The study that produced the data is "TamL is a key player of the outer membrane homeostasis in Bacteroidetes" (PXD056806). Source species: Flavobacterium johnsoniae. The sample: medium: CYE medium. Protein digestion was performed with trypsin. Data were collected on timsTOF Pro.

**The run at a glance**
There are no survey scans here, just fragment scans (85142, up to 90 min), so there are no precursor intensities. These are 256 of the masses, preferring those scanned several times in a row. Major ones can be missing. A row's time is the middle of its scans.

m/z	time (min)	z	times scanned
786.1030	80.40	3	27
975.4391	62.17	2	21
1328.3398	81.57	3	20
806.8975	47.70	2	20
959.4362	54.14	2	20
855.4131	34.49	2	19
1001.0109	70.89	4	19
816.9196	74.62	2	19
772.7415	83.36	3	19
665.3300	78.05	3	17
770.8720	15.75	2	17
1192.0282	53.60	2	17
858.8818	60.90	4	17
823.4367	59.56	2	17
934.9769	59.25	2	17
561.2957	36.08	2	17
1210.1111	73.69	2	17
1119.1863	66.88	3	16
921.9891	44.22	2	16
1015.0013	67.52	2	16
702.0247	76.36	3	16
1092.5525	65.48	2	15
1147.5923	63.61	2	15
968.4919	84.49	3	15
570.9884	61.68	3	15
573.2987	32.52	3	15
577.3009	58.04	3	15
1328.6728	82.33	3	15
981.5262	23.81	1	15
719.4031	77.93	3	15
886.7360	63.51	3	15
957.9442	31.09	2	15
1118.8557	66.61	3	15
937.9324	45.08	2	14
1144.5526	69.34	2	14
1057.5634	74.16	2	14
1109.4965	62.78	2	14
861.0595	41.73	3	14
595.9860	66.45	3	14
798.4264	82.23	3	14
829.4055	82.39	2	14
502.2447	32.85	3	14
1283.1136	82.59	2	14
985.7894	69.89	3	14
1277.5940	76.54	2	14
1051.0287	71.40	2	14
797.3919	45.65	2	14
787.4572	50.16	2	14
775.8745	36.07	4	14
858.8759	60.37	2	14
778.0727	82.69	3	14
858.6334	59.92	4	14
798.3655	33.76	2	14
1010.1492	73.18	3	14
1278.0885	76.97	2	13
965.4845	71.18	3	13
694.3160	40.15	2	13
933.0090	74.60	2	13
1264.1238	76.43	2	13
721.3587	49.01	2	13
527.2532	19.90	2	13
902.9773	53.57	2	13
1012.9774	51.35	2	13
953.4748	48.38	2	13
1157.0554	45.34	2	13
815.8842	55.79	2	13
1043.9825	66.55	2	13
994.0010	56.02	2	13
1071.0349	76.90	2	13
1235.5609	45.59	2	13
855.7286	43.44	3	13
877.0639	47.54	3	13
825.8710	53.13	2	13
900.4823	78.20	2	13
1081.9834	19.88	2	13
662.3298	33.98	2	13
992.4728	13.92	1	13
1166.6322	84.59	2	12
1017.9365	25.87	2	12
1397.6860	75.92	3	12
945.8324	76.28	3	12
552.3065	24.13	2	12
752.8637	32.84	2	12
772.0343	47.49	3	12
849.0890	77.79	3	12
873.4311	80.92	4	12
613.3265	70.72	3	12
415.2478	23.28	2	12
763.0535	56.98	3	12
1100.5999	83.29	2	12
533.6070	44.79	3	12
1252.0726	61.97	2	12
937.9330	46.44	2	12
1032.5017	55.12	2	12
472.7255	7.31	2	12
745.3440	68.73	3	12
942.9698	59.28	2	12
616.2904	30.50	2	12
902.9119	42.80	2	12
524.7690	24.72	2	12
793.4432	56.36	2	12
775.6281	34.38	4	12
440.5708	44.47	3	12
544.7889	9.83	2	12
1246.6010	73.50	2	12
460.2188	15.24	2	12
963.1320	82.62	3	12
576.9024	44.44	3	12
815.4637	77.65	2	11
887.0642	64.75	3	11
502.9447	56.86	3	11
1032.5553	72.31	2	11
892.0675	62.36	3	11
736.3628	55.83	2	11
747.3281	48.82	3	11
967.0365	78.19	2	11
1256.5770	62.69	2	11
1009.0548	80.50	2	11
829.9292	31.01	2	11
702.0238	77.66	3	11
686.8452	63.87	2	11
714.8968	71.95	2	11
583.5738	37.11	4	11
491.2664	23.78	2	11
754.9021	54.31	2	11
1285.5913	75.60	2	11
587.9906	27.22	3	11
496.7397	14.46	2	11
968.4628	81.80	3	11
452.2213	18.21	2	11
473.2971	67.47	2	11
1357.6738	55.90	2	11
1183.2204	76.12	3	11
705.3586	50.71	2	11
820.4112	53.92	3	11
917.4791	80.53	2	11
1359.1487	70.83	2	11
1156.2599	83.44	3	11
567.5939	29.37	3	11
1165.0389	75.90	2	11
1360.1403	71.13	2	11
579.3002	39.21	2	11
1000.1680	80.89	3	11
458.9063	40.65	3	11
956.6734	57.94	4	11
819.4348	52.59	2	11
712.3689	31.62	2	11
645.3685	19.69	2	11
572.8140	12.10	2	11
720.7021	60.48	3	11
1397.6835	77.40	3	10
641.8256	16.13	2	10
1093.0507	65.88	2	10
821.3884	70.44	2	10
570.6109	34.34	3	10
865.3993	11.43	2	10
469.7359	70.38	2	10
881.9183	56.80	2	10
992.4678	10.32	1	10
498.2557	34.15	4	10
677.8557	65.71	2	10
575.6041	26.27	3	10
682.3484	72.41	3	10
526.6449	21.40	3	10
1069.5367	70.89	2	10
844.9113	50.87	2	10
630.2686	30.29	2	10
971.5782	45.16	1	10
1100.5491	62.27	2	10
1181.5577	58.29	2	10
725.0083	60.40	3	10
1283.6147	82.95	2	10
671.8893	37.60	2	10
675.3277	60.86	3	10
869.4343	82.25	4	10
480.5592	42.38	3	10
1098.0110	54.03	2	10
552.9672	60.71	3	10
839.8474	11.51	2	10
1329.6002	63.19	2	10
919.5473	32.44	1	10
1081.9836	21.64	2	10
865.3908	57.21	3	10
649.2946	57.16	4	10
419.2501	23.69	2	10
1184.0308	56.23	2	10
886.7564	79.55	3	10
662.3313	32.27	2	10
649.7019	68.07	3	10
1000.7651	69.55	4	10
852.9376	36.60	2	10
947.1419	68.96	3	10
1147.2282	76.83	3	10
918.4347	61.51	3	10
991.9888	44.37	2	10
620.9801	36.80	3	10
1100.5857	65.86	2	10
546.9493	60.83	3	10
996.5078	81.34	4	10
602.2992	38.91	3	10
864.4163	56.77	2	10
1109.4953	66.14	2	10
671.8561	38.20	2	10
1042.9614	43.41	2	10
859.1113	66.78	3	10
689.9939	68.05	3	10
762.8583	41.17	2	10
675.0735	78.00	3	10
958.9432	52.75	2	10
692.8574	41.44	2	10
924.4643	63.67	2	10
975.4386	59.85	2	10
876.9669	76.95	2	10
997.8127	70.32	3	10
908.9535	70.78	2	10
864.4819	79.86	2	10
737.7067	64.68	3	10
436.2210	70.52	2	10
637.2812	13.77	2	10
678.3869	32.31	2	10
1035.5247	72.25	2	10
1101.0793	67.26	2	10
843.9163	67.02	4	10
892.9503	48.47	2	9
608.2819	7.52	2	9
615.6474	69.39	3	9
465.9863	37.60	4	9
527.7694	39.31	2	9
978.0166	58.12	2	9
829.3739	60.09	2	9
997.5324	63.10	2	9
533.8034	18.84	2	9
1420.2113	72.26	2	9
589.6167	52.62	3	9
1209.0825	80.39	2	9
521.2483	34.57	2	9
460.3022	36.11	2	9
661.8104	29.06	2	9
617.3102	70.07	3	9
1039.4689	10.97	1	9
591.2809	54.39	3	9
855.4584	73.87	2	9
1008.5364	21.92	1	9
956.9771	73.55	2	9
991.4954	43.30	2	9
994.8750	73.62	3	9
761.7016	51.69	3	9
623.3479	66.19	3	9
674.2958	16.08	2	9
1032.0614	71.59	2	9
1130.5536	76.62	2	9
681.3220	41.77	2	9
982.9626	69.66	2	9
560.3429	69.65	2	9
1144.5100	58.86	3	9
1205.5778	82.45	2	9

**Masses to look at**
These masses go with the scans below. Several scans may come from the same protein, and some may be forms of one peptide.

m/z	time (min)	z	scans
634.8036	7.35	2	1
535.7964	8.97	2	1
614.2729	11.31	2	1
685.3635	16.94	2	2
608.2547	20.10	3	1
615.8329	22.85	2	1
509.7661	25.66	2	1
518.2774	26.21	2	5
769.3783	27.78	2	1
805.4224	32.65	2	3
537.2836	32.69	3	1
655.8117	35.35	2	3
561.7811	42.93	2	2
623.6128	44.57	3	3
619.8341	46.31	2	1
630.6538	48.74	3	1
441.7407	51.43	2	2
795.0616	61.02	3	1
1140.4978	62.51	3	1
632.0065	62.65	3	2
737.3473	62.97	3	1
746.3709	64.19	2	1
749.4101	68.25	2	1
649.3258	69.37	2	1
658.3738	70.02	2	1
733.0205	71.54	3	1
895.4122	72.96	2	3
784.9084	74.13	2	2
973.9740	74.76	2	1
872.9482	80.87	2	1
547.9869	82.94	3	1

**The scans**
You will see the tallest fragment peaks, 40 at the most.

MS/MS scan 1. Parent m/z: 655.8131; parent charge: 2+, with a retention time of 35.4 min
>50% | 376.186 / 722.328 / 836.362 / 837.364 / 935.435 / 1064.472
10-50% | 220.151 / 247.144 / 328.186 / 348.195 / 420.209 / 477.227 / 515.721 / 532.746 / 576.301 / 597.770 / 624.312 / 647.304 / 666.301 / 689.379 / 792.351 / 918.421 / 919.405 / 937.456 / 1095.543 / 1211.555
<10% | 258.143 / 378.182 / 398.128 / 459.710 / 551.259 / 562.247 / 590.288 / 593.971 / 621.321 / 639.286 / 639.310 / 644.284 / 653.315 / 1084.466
Explained peaks:
mz,ion
376.186,b3
1064.472,y10
935.435,y9
722.328,y7
836.362,y8
247.144,b2
1211.555,y11
348.195,a3
647.304,precursor-17^2
597.770,y11-17^2
532.746,y10^2
918.421,y9-17
551.259,y5
459.710,y9-17^2
Call: VFEVNGNMSSAR
Match probability: 99%
Protein: Membrane protein YfhO (Fjoh_2424, A5FH64)

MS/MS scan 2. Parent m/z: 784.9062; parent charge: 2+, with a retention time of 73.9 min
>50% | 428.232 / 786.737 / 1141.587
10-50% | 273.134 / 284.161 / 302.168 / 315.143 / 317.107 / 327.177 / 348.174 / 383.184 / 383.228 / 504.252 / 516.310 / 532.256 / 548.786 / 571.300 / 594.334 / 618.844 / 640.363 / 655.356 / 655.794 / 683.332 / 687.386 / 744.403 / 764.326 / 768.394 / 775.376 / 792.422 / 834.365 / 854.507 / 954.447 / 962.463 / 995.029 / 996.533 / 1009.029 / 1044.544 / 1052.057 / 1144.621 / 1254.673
Explained peaks:
mz,ion
1141.587,y10
428.232,b3
571.300,y10^2
315.143,b2
618.844,y11-18^2
1044.544,y9
1254.673,y11
Call: WQIPSLTINDEPR
Match probability: 90%
Protein: beta-N-acetylhexosaminidase (Fjoh_2039, A5FIA4)

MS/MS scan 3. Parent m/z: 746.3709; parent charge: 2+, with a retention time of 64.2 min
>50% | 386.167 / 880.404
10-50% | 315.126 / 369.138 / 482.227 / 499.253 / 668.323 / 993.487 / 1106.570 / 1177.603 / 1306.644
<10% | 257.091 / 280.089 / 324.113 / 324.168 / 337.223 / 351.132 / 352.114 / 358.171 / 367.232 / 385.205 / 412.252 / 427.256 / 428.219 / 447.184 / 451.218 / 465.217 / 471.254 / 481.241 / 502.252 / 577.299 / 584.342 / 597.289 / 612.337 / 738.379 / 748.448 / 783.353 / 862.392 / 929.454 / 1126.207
Explained peaks:
mz,ion
880.404,y8
386.167,b4
993.487,y9
1106.570,y10
668.323,y6
315.126,b3
499.253,b5
1306.644,y12
1177.603,y11
482.227,b5-17
369.138,b4-17
612.337,b6
584.342,a6
597.289,y5
783.353,y7
471.254,a5
358.171,a4
385.205,int. AEAI
427.256,int. EAII
481.241,b5-18
862.392,y8-18
Call: NAEAIIPDAFDSTK
Match probability: 99%
Protein: Catalase-peroxidase (katG, A5FD11)

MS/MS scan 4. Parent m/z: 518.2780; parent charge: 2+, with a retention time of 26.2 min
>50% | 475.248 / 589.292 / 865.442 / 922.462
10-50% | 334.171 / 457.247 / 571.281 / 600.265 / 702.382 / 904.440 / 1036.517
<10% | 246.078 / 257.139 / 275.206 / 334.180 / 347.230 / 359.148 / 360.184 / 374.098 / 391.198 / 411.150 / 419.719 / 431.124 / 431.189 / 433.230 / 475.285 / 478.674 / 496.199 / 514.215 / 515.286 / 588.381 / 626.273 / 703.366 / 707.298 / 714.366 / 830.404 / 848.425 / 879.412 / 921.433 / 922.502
Explained peaks:
mz,ion
922.462,y9
475.248,y5
589.292,y6
865.442,y8
702.382,y7
571.281,y6-18
904.440,y9-18
457.247,y5-18
360.184,y4-18
433.230,y8^2
334.180,b3
391.198,int. YIN
848.425,y8-17
Call: IGYINPGSSK
Match probability: 99%
Protein: Transcriptional regulator, AraC family (SAMN05444388_104269, A0A1M5MRK7)

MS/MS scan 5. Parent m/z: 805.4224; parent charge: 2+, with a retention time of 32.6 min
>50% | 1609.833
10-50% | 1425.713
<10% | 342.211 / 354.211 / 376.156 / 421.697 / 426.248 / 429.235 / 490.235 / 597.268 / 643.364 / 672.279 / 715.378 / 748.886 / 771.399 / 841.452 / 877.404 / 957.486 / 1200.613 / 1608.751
Explained peaks:
mz,ion
1425.713,y12
748.886,y13^2
957.486,y8
771.399,y7
1200.613,y10
Call: LAPQKDWEVNNPAK
Match probability: 90%
Protein: Catalase-peroxidase (katG, A5FD11)

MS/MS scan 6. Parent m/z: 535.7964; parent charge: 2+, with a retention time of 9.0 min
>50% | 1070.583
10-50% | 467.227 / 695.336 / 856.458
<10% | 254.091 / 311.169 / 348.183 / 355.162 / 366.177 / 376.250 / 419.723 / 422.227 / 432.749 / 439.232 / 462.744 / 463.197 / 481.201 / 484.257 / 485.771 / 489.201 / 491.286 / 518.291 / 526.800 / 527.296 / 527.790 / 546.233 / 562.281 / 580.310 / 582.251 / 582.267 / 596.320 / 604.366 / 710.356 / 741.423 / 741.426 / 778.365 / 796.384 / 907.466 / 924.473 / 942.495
Explained peaks:
mz,ion
1070.583,precursor
856.458,y7
695.336,b6
467.227,b4
796.384,b7
741.426,y6
604.366,y5
376.250,y3
491.286,y4
526.800,precursor-18^2
419.723,y7-18^2
924.473,b8
580.310,b5
778.365,b7-18
462.744,b8^2
439.232,a4
907.466,b8-17
366.177,int. LDH
Call: TLDHLDTKK
Match probability: 99%
Protein: Membrane protein YfhO (Fjoh_2424, A5FH64)

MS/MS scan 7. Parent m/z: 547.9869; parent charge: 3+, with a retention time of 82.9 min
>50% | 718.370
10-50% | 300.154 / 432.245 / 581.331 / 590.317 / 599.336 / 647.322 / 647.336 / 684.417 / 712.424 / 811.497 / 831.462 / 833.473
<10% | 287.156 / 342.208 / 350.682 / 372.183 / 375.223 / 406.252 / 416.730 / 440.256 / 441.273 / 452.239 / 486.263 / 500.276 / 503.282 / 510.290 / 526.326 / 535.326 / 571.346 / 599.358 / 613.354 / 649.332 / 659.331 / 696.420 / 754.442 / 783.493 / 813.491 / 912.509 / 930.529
Explained peaks:
mz,ion
718.370,y8
831.462,y9
647.336,y7
599.336,b6
590.317,y6
581.331,b6-18
712.424,b7
811.497,b8
432.245,y4
300.154,int. LAD
930.529,y10
503.282,y5
350.682,y8-18^2
571.346,a6
783.493,a8
441.273,int. DLIV
912.509,y10-18
375.223,y3
486.263,b5
Call: VSLADLIVLAGSAGVEK
Match probability: 99%
Protein: Catalase-peroxidase (katG, A5FD11)

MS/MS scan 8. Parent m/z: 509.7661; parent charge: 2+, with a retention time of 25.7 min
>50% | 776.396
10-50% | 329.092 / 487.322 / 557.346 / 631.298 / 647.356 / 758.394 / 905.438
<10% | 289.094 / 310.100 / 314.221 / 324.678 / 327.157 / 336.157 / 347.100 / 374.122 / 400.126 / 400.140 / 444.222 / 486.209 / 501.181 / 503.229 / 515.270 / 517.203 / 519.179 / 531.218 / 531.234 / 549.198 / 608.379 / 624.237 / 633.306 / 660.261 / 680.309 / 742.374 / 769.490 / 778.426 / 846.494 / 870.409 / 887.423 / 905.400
Explained peaks:
mz,ion
776.396,y7
905.438,y8
647.356,y6
487.322,y5
329.092,int. EC(+57.02)G-18
758.394,y7-18
660.261,b6
887.423,y8-18
347.100,int. EC(+57.02)G
289.094,int. C(+57.02)GA
444.222,y8-18^2
Call: LEEC(+57.02)GALVK
Match probability: 99%
Protein: Uncharacterized protein (Fjoh_4288, A5FBW9)

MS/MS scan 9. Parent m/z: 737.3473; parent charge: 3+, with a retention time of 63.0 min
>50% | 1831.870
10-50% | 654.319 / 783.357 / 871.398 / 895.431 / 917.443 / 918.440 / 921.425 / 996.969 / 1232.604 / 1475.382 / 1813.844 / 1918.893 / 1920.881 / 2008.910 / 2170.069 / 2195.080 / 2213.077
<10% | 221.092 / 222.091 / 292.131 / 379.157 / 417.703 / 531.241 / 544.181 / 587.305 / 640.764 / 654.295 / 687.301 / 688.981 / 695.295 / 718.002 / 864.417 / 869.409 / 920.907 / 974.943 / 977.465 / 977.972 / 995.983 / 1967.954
Explained peaks:
mz,ion
1831.870,y17
871.398,y8
1918.893,y18
1813.844,y17-18
1232.604,y11
292.131,b3
379.157,b4
221.092,b2
Call: GYASPMSGNITFLSAEDNHAK
Match probability: 90%
Protein: Transcriptional regulator, AraC family (SAMN05444388_104269, A0A1M5MRK7)

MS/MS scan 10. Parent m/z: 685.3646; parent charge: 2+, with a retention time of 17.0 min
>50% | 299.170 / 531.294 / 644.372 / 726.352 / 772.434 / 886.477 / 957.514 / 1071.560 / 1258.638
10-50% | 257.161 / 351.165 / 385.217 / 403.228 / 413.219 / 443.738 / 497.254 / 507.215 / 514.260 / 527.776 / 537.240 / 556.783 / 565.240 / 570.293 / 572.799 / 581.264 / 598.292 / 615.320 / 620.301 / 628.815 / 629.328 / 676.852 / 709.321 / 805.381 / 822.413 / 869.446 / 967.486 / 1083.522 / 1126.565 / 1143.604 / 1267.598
Explained peaks:
mz,ion
957.514,y8
886.477,y7
644.372,y5
531.294,y4
772.434,y6
299.170,b3
1071.560,y9
726.352,b7
385.217,y3-18
822.413,b8-17
967.486,b9
514.260,y4-17
413.219,b4
676.852,precursor-17^2
869.446,y7-17
709.321,b7-17
620.301,y11-17^2
628.815,y11^2
581.264,b6-17
443.738,y7^2
257.161,y2-18
527.776,y9-17^2
598.292,b6
403.228,y3
Call: LNANANQLQQQK
Match probability: 99%
Protein: DNA recombination protein RmuC (Fjoh_0068, A5FNW9)

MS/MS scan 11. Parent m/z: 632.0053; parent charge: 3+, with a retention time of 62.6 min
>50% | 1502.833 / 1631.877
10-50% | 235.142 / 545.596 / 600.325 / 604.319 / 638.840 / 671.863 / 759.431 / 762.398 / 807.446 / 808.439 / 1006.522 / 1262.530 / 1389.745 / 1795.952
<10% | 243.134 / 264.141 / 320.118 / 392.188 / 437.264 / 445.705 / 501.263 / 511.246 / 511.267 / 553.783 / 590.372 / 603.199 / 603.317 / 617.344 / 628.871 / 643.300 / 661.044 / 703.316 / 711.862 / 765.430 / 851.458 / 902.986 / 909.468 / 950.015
Explained peaks:
mz,ion
1631.877,y14
1502.833,y13
1389.745,y12
638.840,y11^2
235.142,a2
807.446,y14-18^2
600.325,y5-17
603.317,y10^2
243.134,int. EL
617.344,y5
392.188,b3
Call: VYELIALSHHNLDIEK
Match probability: 90%
Protein: Transcriptional regulator, AraC family (SAMN05444388_104269, A0A1M5MRK7)

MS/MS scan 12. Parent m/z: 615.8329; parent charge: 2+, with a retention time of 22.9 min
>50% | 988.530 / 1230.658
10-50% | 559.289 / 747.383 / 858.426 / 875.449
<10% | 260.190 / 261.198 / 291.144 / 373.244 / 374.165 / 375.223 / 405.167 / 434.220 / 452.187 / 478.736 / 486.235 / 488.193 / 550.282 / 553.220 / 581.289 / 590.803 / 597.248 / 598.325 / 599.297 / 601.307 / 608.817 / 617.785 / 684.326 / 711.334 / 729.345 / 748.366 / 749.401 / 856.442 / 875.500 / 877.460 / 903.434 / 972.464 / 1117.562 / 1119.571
Explained peaks:
mz,ion
1230.658,precursor
988.530,y8
875.449,y7
747.383,y6
559.289,y9^2
858.426,y7-17
1117.562,y9
550.282,y9-18^2
486.235,b8^2
856.442,b7
599.297,b5
375.223,y3
581.289,b5-18
Call: IEIQDEKDIK
Match probability: 99%
Protein: Transcriptional regulator, AraC family (SAMN05444388_104269, A0A1M5MRK7)

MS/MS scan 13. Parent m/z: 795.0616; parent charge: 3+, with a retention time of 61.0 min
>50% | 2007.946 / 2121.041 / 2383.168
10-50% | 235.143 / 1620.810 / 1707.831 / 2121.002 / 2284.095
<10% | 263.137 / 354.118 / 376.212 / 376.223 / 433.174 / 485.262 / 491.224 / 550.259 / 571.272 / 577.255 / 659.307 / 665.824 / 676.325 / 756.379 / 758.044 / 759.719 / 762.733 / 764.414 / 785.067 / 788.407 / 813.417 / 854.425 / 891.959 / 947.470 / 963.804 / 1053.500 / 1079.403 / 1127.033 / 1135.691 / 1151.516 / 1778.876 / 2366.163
Explained peaks:
mz,ion
2121.041,y19
2383.168,precursor
2007.946,y18
2284.095,y20
1707.831,y15
1620.810,y14
235.143,a2
854.425,y15^2
263.137,b2
659.307,b6-17
1778.876,y16
376.223,b3
676.325,b6
665.824,y11-17^2
Call: VYLDNASTTAMRPEVVQEMTK
Match probability: 90%
Protein: cysteine desulfurase (Fjoh_2511, A5FGX3)

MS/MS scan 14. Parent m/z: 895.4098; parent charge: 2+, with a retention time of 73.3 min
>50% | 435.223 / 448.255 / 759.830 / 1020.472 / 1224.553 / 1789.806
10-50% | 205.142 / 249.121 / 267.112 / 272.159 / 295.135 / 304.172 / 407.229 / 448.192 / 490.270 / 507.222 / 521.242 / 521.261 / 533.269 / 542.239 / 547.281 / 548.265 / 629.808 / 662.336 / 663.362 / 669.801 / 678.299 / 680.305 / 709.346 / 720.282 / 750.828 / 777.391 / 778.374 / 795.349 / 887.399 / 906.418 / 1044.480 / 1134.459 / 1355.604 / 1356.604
Explained peaks:
mz,ion
1789.806,precursor
759.830,y13^2
448.255,y4
1020.472,y9
435.223,b4
1224.553,y11
272.159,b3
407.229,a4
906.418,y8
678.299,y12^2
1355.604,y12
750.828,y13-18^2
795.349,y14^2
Call: SLAYMGFNEDDVMIGK
Match probability: 99%
Protein: 3-isopropylmalate dehydratase large subunit (leuC, A5FKC6)

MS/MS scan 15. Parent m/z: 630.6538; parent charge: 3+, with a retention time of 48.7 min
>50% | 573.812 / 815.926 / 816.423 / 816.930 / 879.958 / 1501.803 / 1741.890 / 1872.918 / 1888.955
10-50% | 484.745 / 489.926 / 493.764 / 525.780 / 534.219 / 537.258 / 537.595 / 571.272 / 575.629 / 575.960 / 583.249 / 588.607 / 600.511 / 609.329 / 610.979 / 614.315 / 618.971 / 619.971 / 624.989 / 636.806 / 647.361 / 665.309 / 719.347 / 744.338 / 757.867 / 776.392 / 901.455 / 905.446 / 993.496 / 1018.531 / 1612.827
Compared with scan 8, this peptide measures about 871.42 Da heavier. The peaks in common include that scan's y6, y7 and y8.
Explained peaks:
mz,ion
879.958,y15^2
816.930,y14^2+2i
816.423,y14^2+i
573.812,y10^2
1741.890,y15-17
815.926,y14^2
1501.803,y13
1612.827,y14-18
905.446,y8
776.392,y7
744.338,b6
647.361,y6
1018.531,y9
484.745,b8-17^2
624.989,precursor-17^3
Call: MQENQIKLEEC(+57.02)GALVK
Match probability: 99%
Protein: Uncharacterized protein (Fjoh_4288, A5FBW9)

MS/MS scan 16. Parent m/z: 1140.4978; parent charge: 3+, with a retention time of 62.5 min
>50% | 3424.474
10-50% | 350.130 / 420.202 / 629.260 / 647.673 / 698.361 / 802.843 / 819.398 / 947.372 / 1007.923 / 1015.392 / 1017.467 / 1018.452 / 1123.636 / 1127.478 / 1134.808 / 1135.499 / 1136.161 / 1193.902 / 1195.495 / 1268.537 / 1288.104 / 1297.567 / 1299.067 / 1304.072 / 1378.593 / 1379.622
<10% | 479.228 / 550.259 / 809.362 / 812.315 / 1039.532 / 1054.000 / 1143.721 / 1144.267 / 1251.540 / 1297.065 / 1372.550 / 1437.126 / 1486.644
Explained peaks:
mz,ion
350.130,b3
1297.567,y25^2+i
1134.808,precursor-17^3
420.202,y4
1378.593,y26^2
819.398,y8
1268.537,y24^2
550.259,b5
1251.540,b23^2
1297.065,y25^2
809.362,b7-18
Call: GYEVTNYGTDTDASVDYPDFGHPVANDVSEGK
Match probability: 90%
Protein: Ribose 5-phosphate isomerase B (SAMN05444388_101925, A0A1M5HMM0)

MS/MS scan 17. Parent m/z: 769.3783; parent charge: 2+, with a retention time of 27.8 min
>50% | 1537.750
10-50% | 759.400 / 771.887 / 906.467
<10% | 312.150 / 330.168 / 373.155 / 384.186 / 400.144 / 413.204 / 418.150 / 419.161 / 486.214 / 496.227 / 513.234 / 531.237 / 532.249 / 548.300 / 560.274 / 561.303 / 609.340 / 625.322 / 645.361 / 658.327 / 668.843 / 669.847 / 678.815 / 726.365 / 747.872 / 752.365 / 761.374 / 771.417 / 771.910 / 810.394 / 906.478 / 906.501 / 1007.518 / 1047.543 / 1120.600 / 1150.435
Explained peaks:
mz,ion
1537.750,precursor
759.400,y7
906.467,y8
645.361,y6
1007.518,y9
1120.600,y10
513.234,b5-18
330.168,int. SEL
625.322,y11^2
531.237,b5
548.300,y5
418.150,b4
668.843,y12^2
400.144,b4-18
Call: SNSELTFNPDGTKK
Match probability: 99%
Protein: Membrane protein YfhO (Fjoh_2424, A5FH64)

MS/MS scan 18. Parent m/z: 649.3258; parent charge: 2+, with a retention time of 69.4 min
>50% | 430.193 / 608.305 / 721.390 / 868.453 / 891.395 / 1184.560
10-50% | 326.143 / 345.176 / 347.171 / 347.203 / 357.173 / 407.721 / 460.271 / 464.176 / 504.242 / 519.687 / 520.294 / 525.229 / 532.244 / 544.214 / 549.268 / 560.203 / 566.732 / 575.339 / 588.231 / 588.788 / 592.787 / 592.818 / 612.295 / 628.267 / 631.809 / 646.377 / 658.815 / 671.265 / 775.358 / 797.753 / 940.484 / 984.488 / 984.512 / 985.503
Explained peaks:
mz,ion
608.305,y5
721.390,y6
430.193,b4
868.453,y7
1184.560,y10
549.268,y9^2
347.171,int. QAF
464.176,int. SNDF
592.787,y10^2
Call: ISNDFLDQAFK
Match probability: 99%
Protein: Glycosyl transferase-like protein (Fjoh_0298, A5FN86)

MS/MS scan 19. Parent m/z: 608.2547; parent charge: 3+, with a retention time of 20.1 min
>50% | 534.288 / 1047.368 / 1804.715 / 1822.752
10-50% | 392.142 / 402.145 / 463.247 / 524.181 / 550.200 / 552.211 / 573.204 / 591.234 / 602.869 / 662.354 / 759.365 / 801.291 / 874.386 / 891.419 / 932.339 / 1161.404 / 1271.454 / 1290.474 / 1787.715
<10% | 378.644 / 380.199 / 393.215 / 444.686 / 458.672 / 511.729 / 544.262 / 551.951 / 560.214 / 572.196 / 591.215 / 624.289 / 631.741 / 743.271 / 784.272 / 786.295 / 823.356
Explained peaks:
mz,ion
1822.752,precursor
534.288,y6
1047.368,b9
524.181,b9^2
801.291,b7
463.247,y5
662.354,y7
1271.454,b11-18
1161.404,b10
759.365,y8-17
874.386,y9-17
891.419,y9
392.142,b7-18^2
932.339,b8
511.729,y10^2
823.356,y16-17^2
784.272,b7-17
572.196,b10-18^2
Call: C(+57.02)PFHN(+0.98)GSMDNQAASGTK
Match probability: 80%
Protein: Catalase-peroxidase (katG, A5FD11), if the peptide is right

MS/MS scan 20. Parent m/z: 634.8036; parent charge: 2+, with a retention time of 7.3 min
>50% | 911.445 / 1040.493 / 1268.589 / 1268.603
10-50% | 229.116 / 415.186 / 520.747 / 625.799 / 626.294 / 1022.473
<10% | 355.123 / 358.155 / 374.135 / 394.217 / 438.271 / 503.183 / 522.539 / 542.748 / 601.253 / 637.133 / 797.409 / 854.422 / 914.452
Explained peaks:
mz,ion
1268.603,precursor
1040.493,y9
911.445,y8
626.294,precursor-17^2
625.799,precursor-18^2
520.747,y9^2
1022.473,y9-18
229.116,b2
415.186,b4
854.422,y7
797.409,y6
358.155,b3
438.271,y3
601.253,b6
Call: EVEGGEETYKK
Match probability: 99%
Protein: 3-isopropylmalate dehydratase large subunit (leuC, A5FKC6)

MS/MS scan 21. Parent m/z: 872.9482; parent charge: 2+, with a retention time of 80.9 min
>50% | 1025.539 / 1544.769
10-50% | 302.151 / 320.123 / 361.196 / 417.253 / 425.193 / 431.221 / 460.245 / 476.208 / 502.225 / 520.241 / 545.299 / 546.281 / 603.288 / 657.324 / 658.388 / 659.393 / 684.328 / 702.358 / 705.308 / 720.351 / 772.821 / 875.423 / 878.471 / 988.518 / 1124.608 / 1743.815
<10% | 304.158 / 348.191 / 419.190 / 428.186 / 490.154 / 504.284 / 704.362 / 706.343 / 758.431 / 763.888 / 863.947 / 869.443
Explained peaks:
mz,ion
1025.539,y8
1544.769,y13
878.471,y7
1124.608,y9
520.241,b5
502.225,b5-18
720.351,b7
658.388,y5
545.299,y4
431.221,y7-17^2
320.123,int. FGD
419.190,int. VFGD
348.191,b3
863.947,precursor-18^2
763.888,y13-18^2
Call: TVFGDTVFGYLQEIR
Match probability: 99%
Protein: Transcriptional regulator, AraC family (SAMN05444388_104269, A0A1M5MRK7)

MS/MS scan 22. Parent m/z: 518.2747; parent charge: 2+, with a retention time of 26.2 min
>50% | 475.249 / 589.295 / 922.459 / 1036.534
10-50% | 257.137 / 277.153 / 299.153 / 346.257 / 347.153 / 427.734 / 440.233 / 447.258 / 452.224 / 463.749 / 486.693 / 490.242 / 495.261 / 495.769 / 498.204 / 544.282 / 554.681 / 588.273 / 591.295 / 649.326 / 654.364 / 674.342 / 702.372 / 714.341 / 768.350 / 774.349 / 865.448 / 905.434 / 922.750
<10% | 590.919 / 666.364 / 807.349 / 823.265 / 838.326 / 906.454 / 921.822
The same precursor as scan 4 and at about the same time. Shared peaks include that scan's y5, y6, y7, y8 and y9.
Explained peaks:
mz,ion
589.295,y6
922.459,y9
475.249,y5
865.448,y8
702.372,y7
544.282,b5-17
277.153,int. YI
447.258,b4
905.434,y9-17
Call: IGYINPGSSK
Match probability: 99%
Protein: Transcriptional regulator, AraC family (SAMN05444388_104269, A0A1M5MRK7)

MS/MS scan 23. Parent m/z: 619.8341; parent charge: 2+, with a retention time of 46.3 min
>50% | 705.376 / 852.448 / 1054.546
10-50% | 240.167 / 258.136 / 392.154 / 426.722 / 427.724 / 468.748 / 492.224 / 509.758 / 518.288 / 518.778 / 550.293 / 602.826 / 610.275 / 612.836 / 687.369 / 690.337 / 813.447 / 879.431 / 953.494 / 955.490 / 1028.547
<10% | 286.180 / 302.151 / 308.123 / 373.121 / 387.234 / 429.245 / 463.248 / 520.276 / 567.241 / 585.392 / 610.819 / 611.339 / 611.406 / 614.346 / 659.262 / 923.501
Explained peaks:
mz,ion
1054.546,y9
705.376,y6
852.448,y7
953.494,y8
426.722,y7^2
518.778,y9-18^2
687.369,y6-18
286.180,b3
610.819,precursor-18^2
Call: AITTFSTEIQK
Match probability: 90%
Protein: Uncharacterized protein (Fjoh_4288, A5FBW9)

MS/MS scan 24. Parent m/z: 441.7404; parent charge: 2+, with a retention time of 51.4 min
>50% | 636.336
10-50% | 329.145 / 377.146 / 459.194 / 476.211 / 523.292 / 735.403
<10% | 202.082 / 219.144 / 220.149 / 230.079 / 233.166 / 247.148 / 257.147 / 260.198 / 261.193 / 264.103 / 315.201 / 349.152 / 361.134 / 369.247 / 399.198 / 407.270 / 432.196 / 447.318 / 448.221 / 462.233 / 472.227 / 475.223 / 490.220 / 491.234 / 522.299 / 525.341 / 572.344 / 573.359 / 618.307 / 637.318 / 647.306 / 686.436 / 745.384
Explained peaks:
mz,ion
636.336,y5
735.403,y6
377.146,int. NDF
329.145,int. VND
476.211,b4
459.194,b4-17
522.299,y4
407.270,y3
247.148,b2
202.082,int. ND-28
260.198,y2
230.079,int. ND
448.221,a4
Call: FVNDFIK
Match probability: 99%
Protein: Catalase-peroxidase (katG, A5FD11)

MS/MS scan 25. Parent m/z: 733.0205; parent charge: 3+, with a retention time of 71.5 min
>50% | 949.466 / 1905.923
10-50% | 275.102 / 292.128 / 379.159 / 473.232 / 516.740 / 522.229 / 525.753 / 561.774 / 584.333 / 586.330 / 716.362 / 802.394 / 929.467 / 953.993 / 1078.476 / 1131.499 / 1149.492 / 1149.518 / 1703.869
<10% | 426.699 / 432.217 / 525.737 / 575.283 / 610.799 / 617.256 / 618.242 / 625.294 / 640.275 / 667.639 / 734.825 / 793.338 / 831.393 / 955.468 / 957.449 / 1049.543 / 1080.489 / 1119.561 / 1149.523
Explained peaks:
mz,ion
1905.923,y17
949.466,y7
1149.518,b11
802.394,y6
1078.476,b10
1131.499,b11-18
1703.869,y15
292.128,b2
379.159,b3
473.232,y3
275.102,b2-17
586.330,y4
1119.561,y9
793.338,b7
Call: YQSDNGKDGLAVFSEIYYK
Match probability: 99%
Protein: Membrane protein YfhO (Fjoh_2424, A5FH64)

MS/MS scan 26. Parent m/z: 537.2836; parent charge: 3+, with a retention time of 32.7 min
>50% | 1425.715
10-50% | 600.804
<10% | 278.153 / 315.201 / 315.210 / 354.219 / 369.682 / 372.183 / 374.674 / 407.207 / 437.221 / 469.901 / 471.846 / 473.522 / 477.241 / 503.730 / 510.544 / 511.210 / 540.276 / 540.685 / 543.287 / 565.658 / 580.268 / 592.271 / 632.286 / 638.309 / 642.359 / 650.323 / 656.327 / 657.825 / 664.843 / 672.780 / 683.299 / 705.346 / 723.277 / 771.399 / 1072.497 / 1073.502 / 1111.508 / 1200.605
The same neutral mass as scan 5, at another charge and at about the same time. Recurring here: that scan's y7, y10 and y12.
Explained peaks:
mz,ion
1425.715,y12
600.804,y10^2
642.359,y6
543.287,y5
1200.605,y10
656.327,y11-17^2
315.201,y3
664.843,y11^2
771.399,y7
1072.497,y9
Call: LAPQKDWEVNNPAK
Match probability: 99%
Protein: Catalase-peroxidase (katG, A5FD11)

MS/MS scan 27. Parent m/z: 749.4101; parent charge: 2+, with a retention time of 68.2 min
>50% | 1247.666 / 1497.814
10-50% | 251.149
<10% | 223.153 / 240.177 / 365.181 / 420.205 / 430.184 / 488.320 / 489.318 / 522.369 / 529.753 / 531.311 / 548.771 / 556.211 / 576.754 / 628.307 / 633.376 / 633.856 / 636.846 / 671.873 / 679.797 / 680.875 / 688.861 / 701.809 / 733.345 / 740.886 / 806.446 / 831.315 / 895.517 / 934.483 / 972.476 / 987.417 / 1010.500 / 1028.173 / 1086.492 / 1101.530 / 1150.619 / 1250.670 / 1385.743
Explained peaks:
mz,ion
1497.814,precursor
1247.666,y11
251.149,b2
680.875,y12^2
1010.500,b9
1150.619,y10
223.153,a2
488.320,y4
671.873,y12-18^2
740.886,precursor-17^2
Call: HLPTMLTTDLSLR
Match probability: 90%
Protein: Catalase-peroxidase (katG, A5FD11)

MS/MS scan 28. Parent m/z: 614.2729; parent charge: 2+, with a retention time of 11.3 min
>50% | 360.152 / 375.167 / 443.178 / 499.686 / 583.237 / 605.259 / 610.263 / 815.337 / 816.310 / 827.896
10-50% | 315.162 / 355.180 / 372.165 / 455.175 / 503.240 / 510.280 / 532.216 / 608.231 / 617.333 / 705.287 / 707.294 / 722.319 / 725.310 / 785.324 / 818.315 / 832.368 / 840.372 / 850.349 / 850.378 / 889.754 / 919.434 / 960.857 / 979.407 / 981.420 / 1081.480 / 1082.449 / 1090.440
Explained peaks:
mz,ion
360.152,b3-18
605.259,precursor-18^2
375.167,y3-17
705.287,y6-17
850.378,y7
832.368,y7-18
979.407,y8
818.315,b7-18
532.216,y9-17^2
722.319,y6
707.294,b6
Call: FTEQNSENMK
Match probability: 90%
Protein: DNA recombination protein RmuC (Fjoh_0068, A5FNW9)

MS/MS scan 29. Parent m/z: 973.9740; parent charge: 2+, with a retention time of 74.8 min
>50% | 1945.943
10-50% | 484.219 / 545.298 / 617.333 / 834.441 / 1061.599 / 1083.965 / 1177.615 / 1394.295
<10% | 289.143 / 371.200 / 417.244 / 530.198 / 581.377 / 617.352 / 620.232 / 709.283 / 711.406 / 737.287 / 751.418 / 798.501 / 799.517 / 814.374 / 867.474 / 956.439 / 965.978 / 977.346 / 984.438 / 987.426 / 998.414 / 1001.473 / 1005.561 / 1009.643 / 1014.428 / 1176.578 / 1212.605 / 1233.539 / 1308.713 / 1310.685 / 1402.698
Explained peaks:
mz,ion
834.441,y8
545.298,y5
417.244,y3
1176.578,y12
1014.428,b9
Call: LQDNNWDGAVFAAAGLER
Match probability: 90%
Protein: Hydroxymethylbilane synthase (SAMN05444388_108121, A0A1M5RF68)

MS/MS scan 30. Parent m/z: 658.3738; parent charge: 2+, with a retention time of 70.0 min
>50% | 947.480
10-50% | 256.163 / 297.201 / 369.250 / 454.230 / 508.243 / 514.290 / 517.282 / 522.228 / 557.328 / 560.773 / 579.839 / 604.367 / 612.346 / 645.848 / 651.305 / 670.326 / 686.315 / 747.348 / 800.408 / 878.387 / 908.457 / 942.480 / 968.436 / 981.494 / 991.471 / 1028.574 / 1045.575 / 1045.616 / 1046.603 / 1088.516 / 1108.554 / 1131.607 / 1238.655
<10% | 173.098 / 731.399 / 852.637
Explained peaks:
mz,ion
947.480,y8
256.163,b3
369.250,b4
612.346,y5-18
517.282,y4
1131.607,y10
731.399,y6
Call: LAALSETLWSPK
Match probability: 90%
Protein: beta-N-acetylhexosaminidase (Fjoh_2039, A5FIA4)

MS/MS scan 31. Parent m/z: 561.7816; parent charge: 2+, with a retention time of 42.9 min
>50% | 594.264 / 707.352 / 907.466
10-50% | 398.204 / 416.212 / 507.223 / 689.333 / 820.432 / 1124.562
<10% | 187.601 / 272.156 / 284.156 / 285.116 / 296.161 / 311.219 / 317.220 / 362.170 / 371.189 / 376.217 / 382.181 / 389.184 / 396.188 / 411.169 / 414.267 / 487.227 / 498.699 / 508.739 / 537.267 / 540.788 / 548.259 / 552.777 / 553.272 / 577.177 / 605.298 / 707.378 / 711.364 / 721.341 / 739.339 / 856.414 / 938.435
Explained peaks:
mz,ion
707.352,y7
907.466,y9
820.432,y8
398.204,b5-18
689.333,y7-18
416.212,b5
285.116,b4-18
553.272,precursor-17^2
552.777,precursor-18^2
Call: SGASIVGGMSQ(+0.98)K
Match probability: 40%
Protein: Undecaprenyl-diphosphatase (uppP, Q9RB37), if the peptide is right

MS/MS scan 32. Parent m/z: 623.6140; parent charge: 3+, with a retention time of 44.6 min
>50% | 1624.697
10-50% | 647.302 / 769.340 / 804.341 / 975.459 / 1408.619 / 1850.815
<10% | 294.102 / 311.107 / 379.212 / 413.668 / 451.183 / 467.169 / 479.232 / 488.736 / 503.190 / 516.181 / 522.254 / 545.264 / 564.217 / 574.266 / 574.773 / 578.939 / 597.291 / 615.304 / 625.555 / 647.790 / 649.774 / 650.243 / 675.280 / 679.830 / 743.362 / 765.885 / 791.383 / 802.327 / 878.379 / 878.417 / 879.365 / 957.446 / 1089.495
Explained peaks:
mz,ion
1624.697,y15
975.459,y9
1408.619,y13
804.341,y15-17^2
647.302,y12^2
769.340,y14^2
878.417,y8
1089.495,y10
957.446,y9-18
545.264,y10^2
479.232,y9-18^2
379.212,y3
878.379,y16^2
791.383,y7
Call: IMSEDFGNPSSTHSFGR
Match probability: 99%
Protein: cysteine desulfurase (Fjoh_2511, A5FGX3)

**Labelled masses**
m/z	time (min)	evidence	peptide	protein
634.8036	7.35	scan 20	EVEGGEETYKK	leuC
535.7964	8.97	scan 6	TLDHLDTKK	Membrane protein YfhO (A5FH64)
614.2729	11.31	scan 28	FTEQNSENMK	DNA recombination protein RmuC (A5FNW9)
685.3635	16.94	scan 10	LNANANQLQQQK	DNA recombination protein RmuC (A5FNW9)
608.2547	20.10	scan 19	C(+57.02)PFHN(+0.98)GSMDNQAASGTK (uncertain)	katG, if the peptide is right
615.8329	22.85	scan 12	IEIQDEKDIK	Transcriptional regulator, AraC family (A0A1M5MRK7)
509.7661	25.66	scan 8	LEEC(+57.02)GALVK	Uncharacterized protein (A5FBW9)
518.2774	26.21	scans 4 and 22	IGYINPGSSK	Transcriptional regulator, AraC family (A0A1M5MRK7)
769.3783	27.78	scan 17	SNSELTFNPDGTKK	Membrane protein YfhO (A5FH64)
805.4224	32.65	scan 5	LAPQKDWEVNNPAK	katG
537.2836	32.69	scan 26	LAPQKDWEVNNPAK	katG
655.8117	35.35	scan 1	VFEVNGNMSSAR	Membrane protein YfhO (A5FH64)
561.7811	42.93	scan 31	SGASIVGGMSQ(+0.98)K (only a guess)	uppP, if the peptide is right
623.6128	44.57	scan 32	IMSEDFGNPSSTHSFGR	cysteine desulfurase (A5FGX3)
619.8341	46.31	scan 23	AITTFSTEIQK	Uncharacterized protein (A5FBW9)
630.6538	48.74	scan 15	MQENQIKLEEC(+57.02)GALVK	Uncharacterized protein (A5FBW9)
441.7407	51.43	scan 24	FVNDFIK	katG
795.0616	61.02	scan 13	VYLDNASTTAMRPEVVQEMTK	cysteine desulfurase (A5FGX3)
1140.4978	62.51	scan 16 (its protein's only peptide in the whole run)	GYEVTNYGTDTDASVDYPDFGHPVANDVSEGK	Ribose 5-phosphate isomerase B (A0A1M5HMM0) (rests on one peptide)
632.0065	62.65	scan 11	VYELIALSHHNLDIEK	Transcriptional regulator, AraC family (A0A1M5MRK7)
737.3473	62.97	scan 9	GYASPMSGNITFLSAEDNHAK	Transcriptional regulator, AraC family (A0A1M5MRK7)
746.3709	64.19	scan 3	NAEAIIPDAFDSTK	katG
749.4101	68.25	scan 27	HLPTMLTTDLSLR	katG
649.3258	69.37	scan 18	ISNDFLDQAFK	Glycosyl transferase-like protein (A5FN86)
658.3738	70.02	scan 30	LAALSETLWSPK	beta-N-acetylhexosaminidase (A5FIA4)
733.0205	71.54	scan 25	YQSDNGKDGLAVFSEIYYK	Membrane protein YfhO (A5FH64)
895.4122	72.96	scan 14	SLAYMGFNEDDVMIGK	leuC
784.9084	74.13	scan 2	WQIPSLTINDEPR	beta-N-acetylhexosaminidase (A5FIA4)
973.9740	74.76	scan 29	LQDNNWDGAVFAAAGLER	Hydroxymethylbilane synthase (A0A1M5RF68)
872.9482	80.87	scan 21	TVFGDTVFGYLQEIR	Transcriptional regulator, AraC family (A0A1M5MRK7)
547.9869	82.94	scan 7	VSLADLIVLAGSAGVEK	katG

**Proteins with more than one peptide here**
- Scans 1, 6, 17 and 25: 4 peptides of Membrane protein YfhO (Fjoh_2424, A5FH64). These scans cover residues 253-266, 577-588, 670-678 and 718-736 of its 812 residues.
- Scans 2 and 30: 2 peptides of beta-N-acetylhexosaminidase (Fjoh_2039, A5FIA4). These scans cover residues 150-162 and 502-513 of its 772 residues.
- Scans 3, 5, 7, 24, 26 and 27: 5 peptides of Catalase-peroxidase (katG, A5FD11). These scans cover residues 375-388, 390-402, 516-529, 554-570 and 737-743 of its 757 residues. Scan 19 may belong here too.
- Scans 4, 9, 11, 12, 21 and 22: 5 peptides of Transcriptional regulator, AraC family (SAMN05444388_104269, A0A1M5MRK7). These scans cover residues 27-36, 90-120, 202-217 and 267-281 of its 330 residues.
- Scans 8, 15 and 23: 3 peptides of Uncharacterized protein (Fjoh_4288, A5FBW9). These scans cover residues 139-149 and 213-228 of its 245 residues.
- Scans 10 and 28: 2 peptides of DNA recombination protein RmuC (Fjoh_0068, A5FNW9). These scans cover residues 41-52 and 134-143 of its 457 residues.
- Scans 13 and 32: 2 peptides of cysteine desulfurase (Fjoh_2511, A5FGX3). These scans cover residues 19-56 of its 389 residues.
- Scans 14 and 20: 2 peptides of 3-isopropylmalate dehydratase large subunit (leuC, A5FKC6). These scans cover residues 309-335 of its 464 residues.